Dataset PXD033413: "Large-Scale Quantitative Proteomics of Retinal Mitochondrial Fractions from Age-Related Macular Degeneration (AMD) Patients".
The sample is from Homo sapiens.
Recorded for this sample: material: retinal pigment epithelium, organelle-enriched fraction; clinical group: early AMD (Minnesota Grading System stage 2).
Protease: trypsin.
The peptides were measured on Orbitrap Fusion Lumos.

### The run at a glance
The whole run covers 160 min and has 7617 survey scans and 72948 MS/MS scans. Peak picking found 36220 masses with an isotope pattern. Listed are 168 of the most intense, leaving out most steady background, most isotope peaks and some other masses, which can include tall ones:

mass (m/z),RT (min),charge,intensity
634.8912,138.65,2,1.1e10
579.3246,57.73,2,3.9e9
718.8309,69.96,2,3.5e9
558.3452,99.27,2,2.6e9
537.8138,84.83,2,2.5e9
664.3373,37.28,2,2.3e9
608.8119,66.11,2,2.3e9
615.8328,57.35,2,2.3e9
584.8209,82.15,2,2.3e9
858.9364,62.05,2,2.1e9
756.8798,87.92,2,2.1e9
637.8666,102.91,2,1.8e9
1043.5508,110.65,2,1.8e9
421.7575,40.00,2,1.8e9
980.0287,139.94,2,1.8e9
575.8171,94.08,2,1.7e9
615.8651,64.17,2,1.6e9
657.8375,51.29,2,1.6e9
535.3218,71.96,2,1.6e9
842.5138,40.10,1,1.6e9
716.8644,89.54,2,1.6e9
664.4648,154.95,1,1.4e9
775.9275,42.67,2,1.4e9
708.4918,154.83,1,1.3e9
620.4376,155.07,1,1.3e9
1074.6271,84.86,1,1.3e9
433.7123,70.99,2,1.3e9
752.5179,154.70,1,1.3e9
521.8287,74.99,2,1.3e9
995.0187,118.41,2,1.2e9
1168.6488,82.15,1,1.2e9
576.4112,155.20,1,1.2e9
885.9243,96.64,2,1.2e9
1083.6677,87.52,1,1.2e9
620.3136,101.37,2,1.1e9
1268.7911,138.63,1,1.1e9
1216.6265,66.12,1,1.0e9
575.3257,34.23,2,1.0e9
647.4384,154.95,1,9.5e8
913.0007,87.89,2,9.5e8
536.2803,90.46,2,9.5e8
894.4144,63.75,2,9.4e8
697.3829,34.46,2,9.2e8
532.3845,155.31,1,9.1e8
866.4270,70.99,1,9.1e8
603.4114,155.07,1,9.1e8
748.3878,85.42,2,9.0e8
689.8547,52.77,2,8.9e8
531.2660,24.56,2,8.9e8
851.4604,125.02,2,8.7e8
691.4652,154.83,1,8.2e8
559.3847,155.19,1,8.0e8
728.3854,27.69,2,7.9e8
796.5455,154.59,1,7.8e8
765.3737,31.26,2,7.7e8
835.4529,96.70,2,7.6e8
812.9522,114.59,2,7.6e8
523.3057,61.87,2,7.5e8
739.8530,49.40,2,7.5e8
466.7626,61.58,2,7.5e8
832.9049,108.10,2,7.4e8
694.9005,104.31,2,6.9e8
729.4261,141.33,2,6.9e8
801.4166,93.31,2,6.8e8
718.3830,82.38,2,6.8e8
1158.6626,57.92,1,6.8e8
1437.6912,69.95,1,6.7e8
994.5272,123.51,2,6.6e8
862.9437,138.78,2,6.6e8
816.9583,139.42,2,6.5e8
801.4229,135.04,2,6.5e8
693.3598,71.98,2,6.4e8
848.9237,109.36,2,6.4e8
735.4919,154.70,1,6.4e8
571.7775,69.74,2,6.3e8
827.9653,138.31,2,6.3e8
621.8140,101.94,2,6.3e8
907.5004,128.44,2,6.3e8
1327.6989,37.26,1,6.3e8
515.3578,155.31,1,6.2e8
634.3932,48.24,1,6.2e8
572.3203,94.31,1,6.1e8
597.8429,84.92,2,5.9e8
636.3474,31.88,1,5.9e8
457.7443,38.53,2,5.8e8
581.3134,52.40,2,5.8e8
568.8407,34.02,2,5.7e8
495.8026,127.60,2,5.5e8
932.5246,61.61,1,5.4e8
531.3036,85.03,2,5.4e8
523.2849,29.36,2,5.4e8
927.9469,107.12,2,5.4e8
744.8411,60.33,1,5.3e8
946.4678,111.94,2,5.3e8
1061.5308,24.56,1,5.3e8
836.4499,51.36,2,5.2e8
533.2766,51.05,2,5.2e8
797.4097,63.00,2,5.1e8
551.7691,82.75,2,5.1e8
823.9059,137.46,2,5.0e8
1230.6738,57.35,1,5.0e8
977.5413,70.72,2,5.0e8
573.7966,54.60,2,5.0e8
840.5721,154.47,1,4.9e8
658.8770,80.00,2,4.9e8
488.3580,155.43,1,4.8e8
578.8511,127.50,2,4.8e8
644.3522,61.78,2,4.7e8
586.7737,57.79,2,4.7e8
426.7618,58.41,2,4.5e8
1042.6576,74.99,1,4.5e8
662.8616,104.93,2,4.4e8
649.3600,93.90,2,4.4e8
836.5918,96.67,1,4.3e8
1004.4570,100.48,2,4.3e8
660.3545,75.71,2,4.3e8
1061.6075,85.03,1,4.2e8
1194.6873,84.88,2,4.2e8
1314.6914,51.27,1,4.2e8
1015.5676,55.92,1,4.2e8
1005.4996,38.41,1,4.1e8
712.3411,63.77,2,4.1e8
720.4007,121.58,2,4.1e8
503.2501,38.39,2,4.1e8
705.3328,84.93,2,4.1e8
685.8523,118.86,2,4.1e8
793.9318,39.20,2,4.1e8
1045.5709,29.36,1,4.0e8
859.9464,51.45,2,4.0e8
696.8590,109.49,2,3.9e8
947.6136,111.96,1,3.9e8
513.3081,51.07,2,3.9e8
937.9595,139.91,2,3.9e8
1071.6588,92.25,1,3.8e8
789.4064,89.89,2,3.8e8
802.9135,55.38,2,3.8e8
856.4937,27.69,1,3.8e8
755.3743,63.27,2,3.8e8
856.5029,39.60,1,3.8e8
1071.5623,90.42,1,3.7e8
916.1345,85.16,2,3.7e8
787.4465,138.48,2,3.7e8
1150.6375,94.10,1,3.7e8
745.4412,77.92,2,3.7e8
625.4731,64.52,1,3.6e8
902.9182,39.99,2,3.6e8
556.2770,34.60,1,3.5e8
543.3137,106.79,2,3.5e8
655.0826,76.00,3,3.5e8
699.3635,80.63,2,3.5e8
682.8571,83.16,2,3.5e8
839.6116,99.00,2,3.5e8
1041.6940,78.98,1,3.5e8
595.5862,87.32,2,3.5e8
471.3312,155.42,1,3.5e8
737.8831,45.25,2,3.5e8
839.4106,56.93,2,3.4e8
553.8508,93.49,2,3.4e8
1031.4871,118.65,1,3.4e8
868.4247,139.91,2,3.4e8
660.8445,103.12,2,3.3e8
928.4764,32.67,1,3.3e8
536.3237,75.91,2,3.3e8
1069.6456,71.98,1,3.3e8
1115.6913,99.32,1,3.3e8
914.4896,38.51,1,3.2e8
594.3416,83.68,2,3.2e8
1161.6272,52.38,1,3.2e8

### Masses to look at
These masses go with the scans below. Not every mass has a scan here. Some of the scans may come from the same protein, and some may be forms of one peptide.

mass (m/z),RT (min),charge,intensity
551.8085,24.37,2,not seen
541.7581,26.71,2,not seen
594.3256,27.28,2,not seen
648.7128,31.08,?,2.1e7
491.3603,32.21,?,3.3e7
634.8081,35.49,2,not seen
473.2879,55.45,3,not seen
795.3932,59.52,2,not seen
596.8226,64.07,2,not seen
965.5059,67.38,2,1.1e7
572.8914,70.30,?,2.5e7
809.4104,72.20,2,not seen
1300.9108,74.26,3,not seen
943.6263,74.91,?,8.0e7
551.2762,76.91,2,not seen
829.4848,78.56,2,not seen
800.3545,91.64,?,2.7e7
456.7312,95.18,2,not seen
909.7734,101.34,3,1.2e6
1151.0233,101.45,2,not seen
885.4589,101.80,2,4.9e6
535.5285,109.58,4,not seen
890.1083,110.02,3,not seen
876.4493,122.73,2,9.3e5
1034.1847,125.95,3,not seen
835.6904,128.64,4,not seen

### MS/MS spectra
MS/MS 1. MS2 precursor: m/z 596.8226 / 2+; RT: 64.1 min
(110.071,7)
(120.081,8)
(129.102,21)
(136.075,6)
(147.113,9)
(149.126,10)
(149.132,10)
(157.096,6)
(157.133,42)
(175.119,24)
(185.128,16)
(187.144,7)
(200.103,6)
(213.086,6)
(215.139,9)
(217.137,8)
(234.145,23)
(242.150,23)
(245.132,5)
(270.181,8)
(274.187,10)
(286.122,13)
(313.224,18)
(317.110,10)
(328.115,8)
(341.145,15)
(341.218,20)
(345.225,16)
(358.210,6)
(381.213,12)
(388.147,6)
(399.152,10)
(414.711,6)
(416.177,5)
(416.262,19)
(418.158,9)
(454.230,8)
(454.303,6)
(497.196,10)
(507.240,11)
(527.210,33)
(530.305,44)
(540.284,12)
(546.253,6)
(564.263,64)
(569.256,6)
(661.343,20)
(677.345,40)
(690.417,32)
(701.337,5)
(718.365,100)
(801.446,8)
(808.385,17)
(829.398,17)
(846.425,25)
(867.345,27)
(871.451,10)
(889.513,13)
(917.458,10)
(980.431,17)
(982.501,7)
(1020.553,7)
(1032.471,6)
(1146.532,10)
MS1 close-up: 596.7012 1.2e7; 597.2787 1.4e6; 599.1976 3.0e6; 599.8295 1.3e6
Candidate peptides:
1. ATMAQPLVFSK (confidence 90%)
Assignments:
y1: 147.11
y2: 234.15
y3: 381.21
y6: 690.42
y8: 889.51
y9: 1020.55
y1-H2O: 129.10
y7-NH3: 801.45
b3-H2O: 286.12
imm F: 120.08
Apparently also in the isolation window: AIGVLTSGGDAQGMNAAVR (3+), giving y1 175.12, b2 185.13, b3 242.15, y2 274.19, b4 341.22, y3 345.23, y4 416.26, b5 454.30, y5 530.31, y6 661.34, y7 718.37, y8 846.43, b10 871.45, y9 917.46, y12 1146.53

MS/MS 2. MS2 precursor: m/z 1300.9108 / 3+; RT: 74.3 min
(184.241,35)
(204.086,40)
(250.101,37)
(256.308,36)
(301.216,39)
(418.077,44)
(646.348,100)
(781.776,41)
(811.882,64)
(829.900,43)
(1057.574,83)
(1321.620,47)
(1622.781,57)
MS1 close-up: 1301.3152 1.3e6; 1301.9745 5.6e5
Candidate peptides:
1. SAPGC[+57.0215]QEQTANNPTESDTLEFPNC[+57.0215]PGSNHLPSSLSR with an M+1 precursor (confidence 60%)
Assignments:
y6: 646.35
y15: 1622.78
y15^2: 811.88
y24^2: 1321.62

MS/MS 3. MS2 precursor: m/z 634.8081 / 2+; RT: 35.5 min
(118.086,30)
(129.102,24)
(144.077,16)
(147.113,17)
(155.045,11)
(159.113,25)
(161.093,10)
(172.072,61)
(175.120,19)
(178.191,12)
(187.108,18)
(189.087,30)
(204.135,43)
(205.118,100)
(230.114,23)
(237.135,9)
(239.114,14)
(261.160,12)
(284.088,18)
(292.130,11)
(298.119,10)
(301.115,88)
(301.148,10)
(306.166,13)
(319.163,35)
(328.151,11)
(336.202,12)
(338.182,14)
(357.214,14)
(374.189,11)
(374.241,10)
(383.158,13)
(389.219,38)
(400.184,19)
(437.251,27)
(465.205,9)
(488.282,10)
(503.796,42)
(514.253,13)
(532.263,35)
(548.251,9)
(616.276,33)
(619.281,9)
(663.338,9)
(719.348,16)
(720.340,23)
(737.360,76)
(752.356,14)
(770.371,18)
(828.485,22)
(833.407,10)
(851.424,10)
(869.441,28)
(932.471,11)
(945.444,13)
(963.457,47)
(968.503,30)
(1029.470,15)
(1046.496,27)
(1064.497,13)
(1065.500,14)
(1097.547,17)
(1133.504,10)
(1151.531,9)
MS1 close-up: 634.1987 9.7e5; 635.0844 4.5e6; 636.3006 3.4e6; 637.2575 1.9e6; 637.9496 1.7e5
Candidate peptides:
1. NGEVVHTPETSV (confidence 99%)
Assignments:
y1: 118.09
y2: 205.12
y3: 306.17
y5: 532.26
y7: 770.37
y8: 869.44
y9: 968.50
y10: 1097.55
b2: 172.07
b3: 301.12
b4: 400.18
b7: 737.36
b9: 963.46
b10: 1064.50
b11: 1151.53
y2-H2O: 187.11
y5-H2O: 514.25
y7-H2O: 752.36
y8-H2O: 851.42
b2-NH3: 155.05
b3-NH3: 284.09
b4-NH3: 383.16
b6-NH3: 619.28
b7-H2O: 719.35
b7-NH3: 720.34
b9-H2O: 945.44
b10-H2O: 1046.50
a2: 144.08
int. TS-CO: 161.09
int. TS: 189.09
int. VH: 237.14
int. HT: 239.11
int. TPE: 328.15
int. VVH: 336.20
int. VHT: 338.18
int. VVHT: 437.25
b10+i: 1065.50

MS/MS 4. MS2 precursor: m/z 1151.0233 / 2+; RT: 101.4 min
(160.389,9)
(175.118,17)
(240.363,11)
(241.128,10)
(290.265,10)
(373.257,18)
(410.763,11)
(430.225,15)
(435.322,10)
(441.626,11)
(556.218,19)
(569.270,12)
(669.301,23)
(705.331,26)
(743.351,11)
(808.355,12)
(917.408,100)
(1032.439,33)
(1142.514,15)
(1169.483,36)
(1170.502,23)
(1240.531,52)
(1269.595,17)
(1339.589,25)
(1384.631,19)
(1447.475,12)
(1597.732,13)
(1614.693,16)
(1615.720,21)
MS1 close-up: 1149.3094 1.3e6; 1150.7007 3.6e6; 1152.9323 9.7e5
Candidate peptides:
1. DVEETLFQVAHDPDC[+57.0215]GDVVR (confidence 90%)
Assignments:
y1: 175.12
y3: 373.26
y6: 705.33
y8: 917.41
y9: 1032.44
y10: 1169.48
y11: 1240.53
y12: 1339.59
b11: 1269.60
b12: 1384.63
b5-H2O: 556.22
b6-H2O: 669.30
prec-NH3^2: 1142.51

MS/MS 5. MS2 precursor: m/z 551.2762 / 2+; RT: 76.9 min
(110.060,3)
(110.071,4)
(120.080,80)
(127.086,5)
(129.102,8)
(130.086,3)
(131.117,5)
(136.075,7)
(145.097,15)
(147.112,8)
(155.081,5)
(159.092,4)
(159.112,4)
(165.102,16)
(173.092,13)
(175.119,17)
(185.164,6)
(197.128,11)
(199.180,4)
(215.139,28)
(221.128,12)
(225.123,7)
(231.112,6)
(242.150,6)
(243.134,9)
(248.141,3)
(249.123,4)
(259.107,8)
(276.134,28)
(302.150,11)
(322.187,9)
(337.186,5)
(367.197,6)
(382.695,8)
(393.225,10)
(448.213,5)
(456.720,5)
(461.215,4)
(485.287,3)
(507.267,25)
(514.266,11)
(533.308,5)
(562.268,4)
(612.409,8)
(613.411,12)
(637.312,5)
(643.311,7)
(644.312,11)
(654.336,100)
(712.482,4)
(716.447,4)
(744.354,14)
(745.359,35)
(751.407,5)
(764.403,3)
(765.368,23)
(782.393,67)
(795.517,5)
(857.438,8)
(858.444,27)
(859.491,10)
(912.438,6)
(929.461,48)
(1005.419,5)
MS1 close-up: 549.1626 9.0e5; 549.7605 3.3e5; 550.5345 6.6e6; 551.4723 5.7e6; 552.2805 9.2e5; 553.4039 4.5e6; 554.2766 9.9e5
Candidate peptides:
1. ATFQFNAFR (confidence 99%)
Assignments:
y1: 175.12
y2: 322.19
y3: 393.23
y4: 507.27
y5: 654.34
y6: 782.39
y7: 929.46
b2: 173.09
b4: 448.21
y5-NH3: 637.31
y6-NH3: 765.37
y7-NH3: 912.44
y7-NH3^2: 456.72
b2-H2O: 155.08
b3-H2O: 302.15
a2: 145.10
int. TF-CO: 221.13
int. TF-H2O: 231.11
int. FQ-CO: 248.14
int. TF: 249.12
int. FQ: 276.13
int. QFNA: 461.22
imm F: 120.08
Apparently also in the isolation window: ELLTEFGYK (2+), giving y1 147.11, b2 243.13, y3 367.20, y4 514.27, y5 643.31, y6 744.35, y7 857.44

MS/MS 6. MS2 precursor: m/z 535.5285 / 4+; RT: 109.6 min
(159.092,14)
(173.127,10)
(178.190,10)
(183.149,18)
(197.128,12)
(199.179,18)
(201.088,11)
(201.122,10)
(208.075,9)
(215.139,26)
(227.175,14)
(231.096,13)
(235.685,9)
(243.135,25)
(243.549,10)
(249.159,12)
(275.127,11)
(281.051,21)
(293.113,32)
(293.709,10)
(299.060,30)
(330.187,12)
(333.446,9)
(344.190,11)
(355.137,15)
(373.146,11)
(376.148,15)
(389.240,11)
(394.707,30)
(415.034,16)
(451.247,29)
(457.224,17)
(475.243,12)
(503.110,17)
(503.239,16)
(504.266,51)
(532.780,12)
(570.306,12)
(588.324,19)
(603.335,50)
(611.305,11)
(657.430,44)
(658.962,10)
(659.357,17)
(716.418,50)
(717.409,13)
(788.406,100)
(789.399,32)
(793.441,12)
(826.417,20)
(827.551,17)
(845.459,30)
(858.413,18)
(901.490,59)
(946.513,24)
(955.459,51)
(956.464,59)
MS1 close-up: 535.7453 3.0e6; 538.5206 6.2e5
Candidate peptides:
1. HHISIAEIYETELVDIEK (confidence 99%)
Assignments:
y3: 389.24
y4: 504.27
y5: 603.34
y6: 716.42
y7: 845.46
y8: 946.51
b2: 275.13
b4: 475.24
b5: 588.32
b6: 659.36
b6^2: 330.19
b7: 788.41
b7^2: 394.71
b8: 901.49
b8^2: 451.25
b9^2: 532.78
y10-NH3^2: 611.31
b4-H2O: 457.22
b5-H2O: 570.31
int. IS-CO: 173.13
int. AE: 201.09
int. IS: 201.12
int. EI-CO: 215.14
int. ET: 231.10
int. EI: 243.14
int. YE: 293.11

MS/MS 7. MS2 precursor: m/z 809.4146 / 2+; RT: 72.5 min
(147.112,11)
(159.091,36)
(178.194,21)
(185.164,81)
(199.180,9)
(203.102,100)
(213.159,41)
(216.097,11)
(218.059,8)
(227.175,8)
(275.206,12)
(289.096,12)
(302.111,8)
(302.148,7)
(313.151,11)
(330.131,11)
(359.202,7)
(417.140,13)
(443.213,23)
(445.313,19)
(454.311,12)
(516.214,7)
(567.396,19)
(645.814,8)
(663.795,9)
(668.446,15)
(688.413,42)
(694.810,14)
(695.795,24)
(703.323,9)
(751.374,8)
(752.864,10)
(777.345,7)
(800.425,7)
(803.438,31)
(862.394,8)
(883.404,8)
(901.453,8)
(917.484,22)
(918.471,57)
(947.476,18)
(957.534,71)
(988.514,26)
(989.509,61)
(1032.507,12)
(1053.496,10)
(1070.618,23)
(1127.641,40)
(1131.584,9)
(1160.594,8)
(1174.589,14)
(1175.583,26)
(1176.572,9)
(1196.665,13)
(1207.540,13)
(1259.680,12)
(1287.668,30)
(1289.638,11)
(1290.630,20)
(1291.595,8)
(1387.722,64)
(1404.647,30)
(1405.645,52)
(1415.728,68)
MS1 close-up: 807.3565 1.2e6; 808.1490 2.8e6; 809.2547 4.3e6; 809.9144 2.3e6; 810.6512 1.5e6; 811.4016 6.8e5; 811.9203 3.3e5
Candidate peptides:
1. RLLALTSSDLGC[+57.0215]QPS (confidence 99%)
Assignments:
y2: 203.10
b4: 454.31
b5: 567.40
b6: 668.45
b9: 957.53
b10: 1070.62
b11: 1127.64
b12: 1287.67
b13: 1415.73
y3-H2O: 313.15
a12: 1259.68

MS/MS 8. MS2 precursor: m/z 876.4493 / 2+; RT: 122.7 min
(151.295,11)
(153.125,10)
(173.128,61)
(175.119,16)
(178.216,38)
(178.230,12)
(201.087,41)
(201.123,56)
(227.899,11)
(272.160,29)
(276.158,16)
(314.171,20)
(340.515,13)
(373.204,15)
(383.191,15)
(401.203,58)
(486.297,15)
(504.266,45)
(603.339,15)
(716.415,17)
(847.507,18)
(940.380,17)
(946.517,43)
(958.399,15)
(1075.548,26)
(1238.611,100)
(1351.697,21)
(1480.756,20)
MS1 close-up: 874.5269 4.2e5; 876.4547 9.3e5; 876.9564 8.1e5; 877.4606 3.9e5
Against scan 6, the neutral mass is about 387.20 Da lighter. Shared peaks include scan 6's y4, y5, y6 and y8. Moved by the same mass: that scan's b5 to 201.12 (b2 here), b6 to 272.16 (b3 here), b7 to 401.20 (b4 here).
Candidate peptides:
1. SIAEIYETELVDIEK (confidence 99%)
Assignments:
y2: 276.16
y4: 504.27
y5: 603.34
y6: 716.42
y8: 946.52
y9: 1075.55
y10: 1238.61
y11: 1351.70
y12: 1480.76
b2: 201.12
b3: 272.16
b4: 401.20
b4-H2O: 383.19
a2: 173.13
int. AE: 201.09
int. IAE: 314.17

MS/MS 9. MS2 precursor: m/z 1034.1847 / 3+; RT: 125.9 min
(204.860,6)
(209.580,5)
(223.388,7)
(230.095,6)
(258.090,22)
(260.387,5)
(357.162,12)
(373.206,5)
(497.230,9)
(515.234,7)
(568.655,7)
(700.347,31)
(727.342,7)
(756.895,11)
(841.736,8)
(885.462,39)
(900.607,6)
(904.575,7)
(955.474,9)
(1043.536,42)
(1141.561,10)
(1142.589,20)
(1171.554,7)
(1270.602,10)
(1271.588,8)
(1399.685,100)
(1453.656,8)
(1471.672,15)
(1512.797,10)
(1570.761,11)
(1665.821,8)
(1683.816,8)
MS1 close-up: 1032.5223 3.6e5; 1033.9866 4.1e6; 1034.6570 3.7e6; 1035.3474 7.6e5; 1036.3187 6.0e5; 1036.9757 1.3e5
Candidate peptides: unidentified

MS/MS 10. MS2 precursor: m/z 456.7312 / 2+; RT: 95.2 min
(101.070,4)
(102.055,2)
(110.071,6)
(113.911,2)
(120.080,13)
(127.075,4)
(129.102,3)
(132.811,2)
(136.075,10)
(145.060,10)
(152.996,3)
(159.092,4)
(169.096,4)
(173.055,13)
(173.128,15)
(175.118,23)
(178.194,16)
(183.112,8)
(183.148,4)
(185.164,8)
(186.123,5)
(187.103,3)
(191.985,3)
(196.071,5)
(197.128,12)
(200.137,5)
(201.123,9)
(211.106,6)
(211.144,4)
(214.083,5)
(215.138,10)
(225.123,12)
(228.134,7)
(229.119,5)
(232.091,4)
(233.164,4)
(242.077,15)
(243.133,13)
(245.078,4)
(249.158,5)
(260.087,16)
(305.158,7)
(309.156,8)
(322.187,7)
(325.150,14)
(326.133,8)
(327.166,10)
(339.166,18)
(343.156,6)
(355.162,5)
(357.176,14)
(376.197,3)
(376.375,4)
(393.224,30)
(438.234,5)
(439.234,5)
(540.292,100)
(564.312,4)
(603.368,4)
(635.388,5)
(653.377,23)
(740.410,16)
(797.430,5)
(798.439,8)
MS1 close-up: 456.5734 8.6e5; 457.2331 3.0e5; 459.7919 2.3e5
Candidate peptides:
1. GSDLFFAR (confidence 95%)
Assignments:
y1: 175.12
y3: 393.22
y4: 540.29
y5: 653.38
b2: 145.06
b3: 260.09
y3-NH3: 376.20
b3-H2O: 242.08
b4-H2O: 355.16
a3: 232.09
imm F: 120.08

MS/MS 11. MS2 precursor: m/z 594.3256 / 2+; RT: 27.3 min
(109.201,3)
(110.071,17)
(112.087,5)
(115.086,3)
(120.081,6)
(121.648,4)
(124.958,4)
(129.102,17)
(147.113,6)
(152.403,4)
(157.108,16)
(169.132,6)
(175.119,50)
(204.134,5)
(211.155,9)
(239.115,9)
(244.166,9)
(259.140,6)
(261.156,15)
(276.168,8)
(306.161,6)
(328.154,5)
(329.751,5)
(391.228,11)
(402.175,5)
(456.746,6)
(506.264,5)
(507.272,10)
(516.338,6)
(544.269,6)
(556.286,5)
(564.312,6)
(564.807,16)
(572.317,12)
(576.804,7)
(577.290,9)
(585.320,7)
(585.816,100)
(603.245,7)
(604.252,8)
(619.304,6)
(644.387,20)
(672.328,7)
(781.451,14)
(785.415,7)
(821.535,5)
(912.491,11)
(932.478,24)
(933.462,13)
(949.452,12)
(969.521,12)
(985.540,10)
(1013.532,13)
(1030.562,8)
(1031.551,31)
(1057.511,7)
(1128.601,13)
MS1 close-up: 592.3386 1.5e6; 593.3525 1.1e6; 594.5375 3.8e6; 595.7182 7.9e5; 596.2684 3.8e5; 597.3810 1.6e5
Candidate peptides:
1. RVFLQHMTR (confidence 99%)
Assignments:
y1: 175.12
y2: 276.17
y4: 544.27
y5: 672.33
y6: 785.42
y7: 932.48
y8: 1031.55
b4: 516.34
b5: 644.39
b6: 781.45
b6^2: 391.23
b7: 912.49
b7^2: 456.75
b8: 1013.53
b8^2: 507.27
y1-H2O: 157.11
y2-NH3: 259.14
y5-NH3^2: 328.15
a8: 985.54
prec-H2O^2: 585.32
prec-NH3^2: 585.82
imm H: 110.07
imm R-NH3: 112.09
imm F: 120.08

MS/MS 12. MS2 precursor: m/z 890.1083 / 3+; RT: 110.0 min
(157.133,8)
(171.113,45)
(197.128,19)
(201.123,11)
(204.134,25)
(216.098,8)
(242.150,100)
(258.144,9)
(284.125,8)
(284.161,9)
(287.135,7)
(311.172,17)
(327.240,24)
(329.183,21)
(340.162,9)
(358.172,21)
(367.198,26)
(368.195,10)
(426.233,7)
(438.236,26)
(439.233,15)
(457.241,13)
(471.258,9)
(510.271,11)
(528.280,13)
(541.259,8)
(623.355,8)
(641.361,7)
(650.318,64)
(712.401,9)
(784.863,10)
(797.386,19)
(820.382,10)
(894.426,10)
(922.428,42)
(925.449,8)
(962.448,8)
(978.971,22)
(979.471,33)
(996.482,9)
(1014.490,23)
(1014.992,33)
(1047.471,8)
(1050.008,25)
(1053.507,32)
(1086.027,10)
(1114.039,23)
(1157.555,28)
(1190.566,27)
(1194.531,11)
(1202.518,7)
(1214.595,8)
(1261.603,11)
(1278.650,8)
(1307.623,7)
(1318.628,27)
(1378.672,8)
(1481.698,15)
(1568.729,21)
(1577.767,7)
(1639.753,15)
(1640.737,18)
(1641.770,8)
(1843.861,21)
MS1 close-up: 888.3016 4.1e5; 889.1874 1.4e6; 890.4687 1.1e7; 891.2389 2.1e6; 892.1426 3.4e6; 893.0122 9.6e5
Candidate peptides:
1. LGALSGAAALGFASYGAHGAQFPDAYGK (confidence 99%)
Assignments:
y2: 204.13
y3: 367.20
y4: 438.24
y6: 650.32
y7: 797.39
y8: 925.45
y9: 996.48
y10: 1053.51
y11: 1190.57
y12: 1261.60
y13: 1318.63
y14: 1481.70
y15: 1568.73
y15^2: 784.86
y16: 1639.75
y16^2: 820.38
y18: 1843.86
y18^2: 922.43
y19^2: 978.97
y20^2: 1014.49
y21^2: 1050.01
y23^2: 1114.04
y24^2: 1157.56
b2: 171.11
b3: 242.15
b8: 641.36
b9: 712.40
b8-H2O: 623.36
int. LS: 201.12
int. SGA: 216.10
int. LSG: 258.14
int. PDA: 284.13
int. SGAA: 287.14
int. GALS: 329.18
y19^2+i: 979.47
y20^2+i: 1014.99

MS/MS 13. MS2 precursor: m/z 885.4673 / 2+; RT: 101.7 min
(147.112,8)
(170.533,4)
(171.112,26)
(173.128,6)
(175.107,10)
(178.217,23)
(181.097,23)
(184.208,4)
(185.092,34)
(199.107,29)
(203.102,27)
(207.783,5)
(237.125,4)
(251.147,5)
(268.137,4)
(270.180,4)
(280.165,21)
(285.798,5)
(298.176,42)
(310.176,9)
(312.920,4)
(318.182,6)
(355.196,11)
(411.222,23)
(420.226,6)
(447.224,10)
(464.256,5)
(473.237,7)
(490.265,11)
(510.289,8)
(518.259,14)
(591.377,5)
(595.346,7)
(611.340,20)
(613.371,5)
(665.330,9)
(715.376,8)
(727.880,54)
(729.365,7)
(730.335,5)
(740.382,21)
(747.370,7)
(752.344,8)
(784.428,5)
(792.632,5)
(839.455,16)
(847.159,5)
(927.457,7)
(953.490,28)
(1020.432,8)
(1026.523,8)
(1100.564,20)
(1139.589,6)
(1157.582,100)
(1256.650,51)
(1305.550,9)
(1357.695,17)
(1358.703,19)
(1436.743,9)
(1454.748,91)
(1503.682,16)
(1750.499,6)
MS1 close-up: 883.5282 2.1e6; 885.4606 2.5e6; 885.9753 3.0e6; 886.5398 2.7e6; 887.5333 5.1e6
Candidate peptides:
1. TTIPTVGFNVETVTYK (confidence 99%)
Assignments:
y1: 147.11
y2: 310.18
y3: 411.22
y4: 510.29
y5: 611.34
y6: 740.38
y7: 839.46
y8: 953.49
y9: 1100.56
y10: 1157.58
y11: 1256.65
y12: 1357.70
y13: 1454.75
y13^2: 727.88
y14^2: 784.43
b2: 203.10
y13-H2O: 1436.74
b2-H2O: 185.09
b3-H2O: 298.18
b6-H2O: 595.35
a2: 175.11
int. PT-CO: 171.11
int. PT-H2O: 181.10
int. PT: 199.11
int. PTVG: 355.20
y12+i: 1358.70

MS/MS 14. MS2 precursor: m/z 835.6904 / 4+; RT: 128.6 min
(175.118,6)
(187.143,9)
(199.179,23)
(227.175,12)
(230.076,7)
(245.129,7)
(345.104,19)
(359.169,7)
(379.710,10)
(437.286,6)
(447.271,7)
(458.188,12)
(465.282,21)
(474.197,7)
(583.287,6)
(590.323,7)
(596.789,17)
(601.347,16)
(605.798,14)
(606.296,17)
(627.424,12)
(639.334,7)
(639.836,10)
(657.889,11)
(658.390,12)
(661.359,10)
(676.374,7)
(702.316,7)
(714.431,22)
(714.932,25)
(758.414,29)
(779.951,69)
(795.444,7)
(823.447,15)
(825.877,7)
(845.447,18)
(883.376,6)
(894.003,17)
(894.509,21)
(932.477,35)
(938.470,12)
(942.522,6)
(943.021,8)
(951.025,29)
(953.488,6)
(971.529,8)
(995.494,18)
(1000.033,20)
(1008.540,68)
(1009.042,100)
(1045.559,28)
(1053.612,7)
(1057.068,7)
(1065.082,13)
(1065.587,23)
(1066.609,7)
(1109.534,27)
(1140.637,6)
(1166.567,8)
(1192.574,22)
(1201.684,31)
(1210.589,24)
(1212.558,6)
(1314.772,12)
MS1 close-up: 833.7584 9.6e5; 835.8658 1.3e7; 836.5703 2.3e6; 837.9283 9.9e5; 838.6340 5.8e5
Candidate peptides: no reliable match

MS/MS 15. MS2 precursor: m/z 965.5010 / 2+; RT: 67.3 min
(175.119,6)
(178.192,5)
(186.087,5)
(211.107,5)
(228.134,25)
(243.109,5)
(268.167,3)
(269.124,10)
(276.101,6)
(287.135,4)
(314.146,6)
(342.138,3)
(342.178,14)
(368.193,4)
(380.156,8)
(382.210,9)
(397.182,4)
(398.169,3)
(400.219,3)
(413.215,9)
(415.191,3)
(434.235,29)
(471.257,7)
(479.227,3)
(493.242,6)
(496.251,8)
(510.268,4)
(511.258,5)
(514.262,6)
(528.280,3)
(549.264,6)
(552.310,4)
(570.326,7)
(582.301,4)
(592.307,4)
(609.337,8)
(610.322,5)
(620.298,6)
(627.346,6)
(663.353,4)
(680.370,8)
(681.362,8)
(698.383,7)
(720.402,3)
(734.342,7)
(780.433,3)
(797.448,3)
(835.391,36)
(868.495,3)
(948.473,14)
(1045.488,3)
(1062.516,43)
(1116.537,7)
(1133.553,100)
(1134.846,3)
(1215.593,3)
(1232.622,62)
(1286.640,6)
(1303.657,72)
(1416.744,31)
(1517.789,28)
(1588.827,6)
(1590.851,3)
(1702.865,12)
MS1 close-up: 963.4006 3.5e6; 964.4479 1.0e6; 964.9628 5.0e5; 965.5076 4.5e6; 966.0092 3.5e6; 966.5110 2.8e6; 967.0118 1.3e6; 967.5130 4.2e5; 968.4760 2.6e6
Candidate peptides:
1. VQNATLAVANITNADSATR (confidence 99%)
Assignments:
y1: 175.12
y4: 434.24
y5: 549.26
y6: 620.30
y7: 734.34
y8: 835.39
y9: 948.47
y10: 1062.52
y11: 1133.55
y12: 1232.62
y13: 1303.66
y14: 1416.74
y15: 1517.79
y16: 1588.83
y17: 1702.87
b2: 228.13
b3: 342.18
b4: 413.22
b5: 514.26
b6: 627.35
b7: 698.38
b8: 797.45
b9: 868.50
y10-NH3: 1045.49
y11-NH3: 1116.54
y12-NH3: 1215.59
y13-NH3: 1286.64
b2-NH3: 211.11
b5-H2O: 496.25
b6-H2O: 609.34
b6-NH3: 610.32
b7-H2O: 680.37
b7-NH3: 681.36
int. NA: 186.09
int. QN: 243.11
int. NAT-H2O: 269.12
int. NAT: 287.14
int. QNA: 314.15
int. NATL: 400.22
int. QNAT: 415.19

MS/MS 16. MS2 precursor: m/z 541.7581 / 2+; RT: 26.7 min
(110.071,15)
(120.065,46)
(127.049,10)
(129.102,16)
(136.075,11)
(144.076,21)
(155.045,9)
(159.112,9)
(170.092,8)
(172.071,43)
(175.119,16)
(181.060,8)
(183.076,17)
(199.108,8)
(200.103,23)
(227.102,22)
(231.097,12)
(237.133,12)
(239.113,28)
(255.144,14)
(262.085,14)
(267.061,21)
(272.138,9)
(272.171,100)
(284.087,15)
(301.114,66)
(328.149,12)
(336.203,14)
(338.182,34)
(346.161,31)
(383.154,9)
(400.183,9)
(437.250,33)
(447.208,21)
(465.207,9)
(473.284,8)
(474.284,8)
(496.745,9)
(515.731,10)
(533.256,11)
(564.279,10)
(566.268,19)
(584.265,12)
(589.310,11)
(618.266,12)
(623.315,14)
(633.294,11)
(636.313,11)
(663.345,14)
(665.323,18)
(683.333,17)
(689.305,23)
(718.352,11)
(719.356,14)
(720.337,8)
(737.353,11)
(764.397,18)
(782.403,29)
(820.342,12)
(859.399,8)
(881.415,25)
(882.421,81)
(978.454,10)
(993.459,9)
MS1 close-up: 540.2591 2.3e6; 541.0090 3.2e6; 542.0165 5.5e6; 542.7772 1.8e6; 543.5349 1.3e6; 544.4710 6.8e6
Against scan 3, the neutral mass is about 186.10 Da lighter. Shared peaks include scan 3's b2, b3, b4 and b7. Shifted by that mass: scan 3's y3 to 120.07 (y1 here), y5 to 346.16 (y3 here), y7 to 584.27 (y5 here), y8 to 683.33 (y6 here), y9 to 782.40 (y7 here).
Candidate peptides:
1. NGEVVHTPET (confidence 99%)
Assignments:
y1: 120.07
y3: 346.16
y4: 447.21
y5: 584.27
y6: 683.33
y7: 782.40
b2: 172.07
b3: 301.11
b4: 400.18
b6: 636.31
b7: 737.35
y2-H2O: 231.10
y3-H2O: 328.15
y6-H2O: 665.32
y7-H2O: 764.40
b2-NH3: 155.05
b3-NH3: 284.09
b4-NH3: 383.15
b7-H2O: 719.36
b7-NH3: 720.34
a2: 144.08
int. VVH: 336.20
int. VHT: 338.18
int. VVHT: 437.25
int. HTPE: 465.21
imm H: 110.07

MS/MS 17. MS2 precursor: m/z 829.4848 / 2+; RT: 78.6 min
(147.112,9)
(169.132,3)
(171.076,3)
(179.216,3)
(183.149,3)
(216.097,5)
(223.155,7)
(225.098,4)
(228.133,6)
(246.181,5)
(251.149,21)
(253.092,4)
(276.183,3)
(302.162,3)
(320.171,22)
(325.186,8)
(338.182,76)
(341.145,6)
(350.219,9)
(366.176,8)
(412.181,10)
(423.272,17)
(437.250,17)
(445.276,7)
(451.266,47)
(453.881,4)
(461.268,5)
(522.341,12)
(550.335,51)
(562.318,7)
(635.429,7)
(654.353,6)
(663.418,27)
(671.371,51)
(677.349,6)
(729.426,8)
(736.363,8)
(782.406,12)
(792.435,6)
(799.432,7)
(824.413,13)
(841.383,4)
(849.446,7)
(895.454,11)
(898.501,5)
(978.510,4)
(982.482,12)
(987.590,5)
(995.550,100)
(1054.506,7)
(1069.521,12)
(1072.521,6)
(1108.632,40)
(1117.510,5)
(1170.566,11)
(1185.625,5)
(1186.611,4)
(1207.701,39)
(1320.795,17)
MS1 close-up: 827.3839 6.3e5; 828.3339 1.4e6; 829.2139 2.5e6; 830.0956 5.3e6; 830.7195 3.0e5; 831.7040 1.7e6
Candidate peptides:
1. ISHLVLPVQPENALK (confidence 99%)
Assignments:
y1: 147.11
y4: 445.28
y6: 671.37
y7: 799.43
y8: 898.50
y9: 995.55
y10: 1108.63
y11: 1207.70
y12: 1320.80
y13^2: 729.43
b3: 338.18
b4: 451.27
b5: 550.34
b6: 663.42
b9: 987.59
y7-NH3: 782.41
b3-H2O: 320.17
a4: 423.27
a5: 522.34
int. HL-CO: 223.16
int. SH: 225.10
int. VQ: 228.13
int. HL: 251.15
int. PVQ: 325.19
int. PEN: 341.15
int. HLV: 350.22
int. PENA: 412.18
int. SHLV: 437.25

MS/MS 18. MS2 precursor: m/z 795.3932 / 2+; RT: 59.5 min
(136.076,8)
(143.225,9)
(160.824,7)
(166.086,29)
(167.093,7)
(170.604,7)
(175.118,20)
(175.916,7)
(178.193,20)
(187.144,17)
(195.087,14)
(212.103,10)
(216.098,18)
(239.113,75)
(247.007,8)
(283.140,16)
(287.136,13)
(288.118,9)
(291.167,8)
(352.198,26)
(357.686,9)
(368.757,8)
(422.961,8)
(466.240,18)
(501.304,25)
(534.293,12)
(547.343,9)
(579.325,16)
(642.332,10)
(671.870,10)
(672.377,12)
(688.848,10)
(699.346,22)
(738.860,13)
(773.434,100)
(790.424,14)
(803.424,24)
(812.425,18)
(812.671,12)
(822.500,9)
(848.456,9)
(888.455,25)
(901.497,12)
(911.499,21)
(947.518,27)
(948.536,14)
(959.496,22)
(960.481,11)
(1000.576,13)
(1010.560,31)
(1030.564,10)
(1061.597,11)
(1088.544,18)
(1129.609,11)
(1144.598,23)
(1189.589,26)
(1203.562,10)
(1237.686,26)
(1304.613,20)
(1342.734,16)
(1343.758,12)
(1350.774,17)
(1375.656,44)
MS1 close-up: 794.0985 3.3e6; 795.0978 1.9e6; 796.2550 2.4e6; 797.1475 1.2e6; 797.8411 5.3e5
Candidate peptides:
1. LTGETEADPEMIKR (confidence 99%)
Assignments:
y1: 175.12
y4: 547.34
y6: 773.43
y7: 888.46
y8: 959.50
y9: 1088.54
y10: 1189.59
y12: 1375.66
y13^2: 738.86
b13-H2O^2: 699.35
a2: 187.14
int. TGE: 288.12

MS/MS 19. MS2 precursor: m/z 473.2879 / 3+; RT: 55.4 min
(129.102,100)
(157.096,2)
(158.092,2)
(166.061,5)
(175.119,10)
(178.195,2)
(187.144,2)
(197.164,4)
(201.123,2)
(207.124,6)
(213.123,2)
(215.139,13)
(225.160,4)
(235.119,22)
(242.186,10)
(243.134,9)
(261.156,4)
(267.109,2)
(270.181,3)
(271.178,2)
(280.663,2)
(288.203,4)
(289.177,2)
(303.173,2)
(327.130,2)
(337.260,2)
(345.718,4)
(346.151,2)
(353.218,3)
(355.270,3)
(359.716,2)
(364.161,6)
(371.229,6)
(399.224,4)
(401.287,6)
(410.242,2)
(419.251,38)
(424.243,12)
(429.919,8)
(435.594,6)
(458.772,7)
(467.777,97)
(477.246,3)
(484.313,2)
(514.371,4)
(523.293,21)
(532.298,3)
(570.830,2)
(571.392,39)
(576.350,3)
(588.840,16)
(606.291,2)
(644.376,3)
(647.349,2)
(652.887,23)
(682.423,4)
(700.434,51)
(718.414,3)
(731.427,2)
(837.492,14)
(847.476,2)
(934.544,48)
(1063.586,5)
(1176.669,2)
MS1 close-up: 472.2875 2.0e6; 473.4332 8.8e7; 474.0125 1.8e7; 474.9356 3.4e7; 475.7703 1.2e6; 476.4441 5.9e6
Candidate peptides:
1. LKLEPHEGLLLR (confidence 99%)
Assignments:
y1: 175.12
y2: 288.20
y3: 401.29
y4: 514.37
y5: 571.39
y6: 700.43
y7: 837.49
y7^2: 419.25
y8: 934.54
y8^2: 467.78
y9: 1063.59
y9^2: 532.30
y10: 1176.67
y10^2: 588.84
y11^2: 652.89
y11^3: 435.59
b2: 242.19
b3: 355.27
b4: 484.31
b6^2: 359.72
y1-NH3: 158.09
y2-NH3: 271.18
y6-H2O: 682.42
y7-H2O^2: 410.24
y8-H2O^2: 458.77
y9-H2O^2: 523.29
y11-NH3^2: 644.38
b2-NH3: 225.16
b3-H2O: 337.26
int. PH-CO: 207.12
int. LE-CO: 215.14
int. PH: 235.12
int. LE: 243.13
int. HE: 267.11
int. EPH-H2O: 346.15
int. KLE-H2O: 353.22
int. EPH: 364.16
int. KLE: 371.23
int. LEPH: 477.25
int. PHEGLL: 647.35

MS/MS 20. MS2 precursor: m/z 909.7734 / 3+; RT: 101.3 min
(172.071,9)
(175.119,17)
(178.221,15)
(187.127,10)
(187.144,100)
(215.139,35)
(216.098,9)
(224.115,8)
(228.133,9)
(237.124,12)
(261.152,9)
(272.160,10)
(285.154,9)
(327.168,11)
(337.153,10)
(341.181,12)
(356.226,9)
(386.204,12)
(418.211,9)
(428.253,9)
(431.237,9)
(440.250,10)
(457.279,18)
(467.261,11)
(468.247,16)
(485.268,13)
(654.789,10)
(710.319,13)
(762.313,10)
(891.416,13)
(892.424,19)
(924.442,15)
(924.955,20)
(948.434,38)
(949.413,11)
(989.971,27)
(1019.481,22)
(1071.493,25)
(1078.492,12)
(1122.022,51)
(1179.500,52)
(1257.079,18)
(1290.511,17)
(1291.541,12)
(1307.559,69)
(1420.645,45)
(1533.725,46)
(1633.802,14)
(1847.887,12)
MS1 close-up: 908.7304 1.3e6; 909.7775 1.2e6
Candidate peptides:
1. TLGNVTYMSQVLIQC[+57.0215]AGSEEKNER (confidence 99%)
Assignments:
y1: 175.12
y3: 418.21
y7: 891.42
y8: 948.43
y9: 1019.48
y10: 1179.50
y11: 1307.56
y12: 1420.65
y13: 1533.73
y16: 1847.89
y16^2: 924.44
y17^2: 989.97
y18^2: 1071.49
y19^2: 1122.02
y22^2: 1257.08
b2: 215.14
b3: 272.16
b4: 386.20
b5: 485.27
b5-H2O: 467.26
b5-NH3: 468.25
b10-NH3: 1078.49
a2: 187.14
a5: 457.28
int. GN: 172.07
int. SQ: 216.10
int. QV: 228.13
int. LGN: 285.15

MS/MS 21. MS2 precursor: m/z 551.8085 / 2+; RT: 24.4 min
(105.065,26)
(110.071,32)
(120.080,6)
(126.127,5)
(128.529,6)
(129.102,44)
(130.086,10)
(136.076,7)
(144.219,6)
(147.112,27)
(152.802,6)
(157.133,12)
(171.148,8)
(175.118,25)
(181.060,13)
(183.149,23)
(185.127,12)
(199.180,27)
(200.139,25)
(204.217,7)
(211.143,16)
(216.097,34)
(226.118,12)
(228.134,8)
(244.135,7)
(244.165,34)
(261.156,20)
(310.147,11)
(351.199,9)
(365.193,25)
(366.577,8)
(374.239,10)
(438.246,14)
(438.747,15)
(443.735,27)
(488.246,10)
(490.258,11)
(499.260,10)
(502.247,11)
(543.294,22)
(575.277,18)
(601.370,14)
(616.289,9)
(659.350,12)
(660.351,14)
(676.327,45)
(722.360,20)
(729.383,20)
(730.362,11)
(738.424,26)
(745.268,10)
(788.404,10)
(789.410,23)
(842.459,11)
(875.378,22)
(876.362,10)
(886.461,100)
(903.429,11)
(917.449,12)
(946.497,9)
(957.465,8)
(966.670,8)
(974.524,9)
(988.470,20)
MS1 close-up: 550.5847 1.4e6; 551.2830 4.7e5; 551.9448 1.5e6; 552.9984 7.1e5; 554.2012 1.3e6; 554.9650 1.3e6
Candidate peptides:
1. NLHHNLLNK (confidence 99%)
Assignments:
y1: 147.11
y2: 261.16
y3: 374.24
y4^2: 244.17
y5: 601.37
y6: 738.42
y7^2: 438.25
b2: 228.13
b3: 365.19
b4: 502.25
b5: 616.29
b6: 729.38
b7: 842.46
y1-H2O: 129.10
y1-NH3: 130.09
a2: 200.14
prec-NH3^2: 543.29
imm H: 110.07
y7^2+i: 438.75

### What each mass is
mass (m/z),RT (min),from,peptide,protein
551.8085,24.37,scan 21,NLHHNLLNK,ABCC9
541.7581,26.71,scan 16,NGEVVHTPET,SLC16A3
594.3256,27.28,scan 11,RVFLQHMTR,ERMP1
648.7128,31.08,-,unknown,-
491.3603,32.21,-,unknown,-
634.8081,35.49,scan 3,NGEVVHTPETSV,SLC16A3
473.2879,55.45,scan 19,LKLEPHEGLLLR,SLC3A2
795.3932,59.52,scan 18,LTGETEADPEMIKR,CLPTM1
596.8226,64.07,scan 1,ATMAQPLVFSK,KANK1
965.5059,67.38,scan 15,VQNATLAVANITNADSATR,STOM
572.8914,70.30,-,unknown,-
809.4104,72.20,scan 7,RLLALTSSDLGC[+57.0215]QPS,TMEM192
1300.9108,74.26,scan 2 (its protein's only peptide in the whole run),SAPGC[+57.0215]QEQTANNPTESDTLEFPNC[+57.0215]PGSNHLPSSLSR with an M+1 precursor (uncertain),"INSYN2B, if the peptide is right (rests on one peptide)"
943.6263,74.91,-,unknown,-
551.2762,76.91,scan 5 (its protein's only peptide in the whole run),ATFQFNAFR,TECTB (rests on one peptide)
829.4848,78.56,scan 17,ISHLVLPVQPENALK,TOR1AIP1
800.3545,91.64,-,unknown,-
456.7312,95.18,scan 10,GSDLFFAR,POLE
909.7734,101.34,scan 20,TLGNVTYMSQVLIQC[+57.0215]AGSEEKNER,ARHGEF7
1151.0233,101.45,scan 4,DVEETLFQVAHDPDC[+57.0215]GDVVR,TAMM41
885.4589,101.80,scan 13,TTIPTVGFNVETVTYK,ARF6
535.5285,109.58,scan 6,HHISIAEIYETELVDIEK,NAPA
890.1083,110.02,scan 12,LGALSGAAALGFASYGAHGAQFPDAYGK,TMEM256
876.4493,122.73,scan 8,SIAEIYETELVDIEK,NAPA
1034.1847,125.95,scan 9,unknown,-
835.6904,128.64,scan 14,unknown,-

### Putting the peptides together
- Scans 3 and 16: 2 peptides of Monocarboxylate transporter 4 (SLC16A3, O15427). These scans cover residues 454-465 of its 465 residues.
- Scans 6 and 8: 2 peptides of Alpha-soluble NSF attachment protein (NAPA, P54920). These scans cover residues 123-140 of its 295 residues.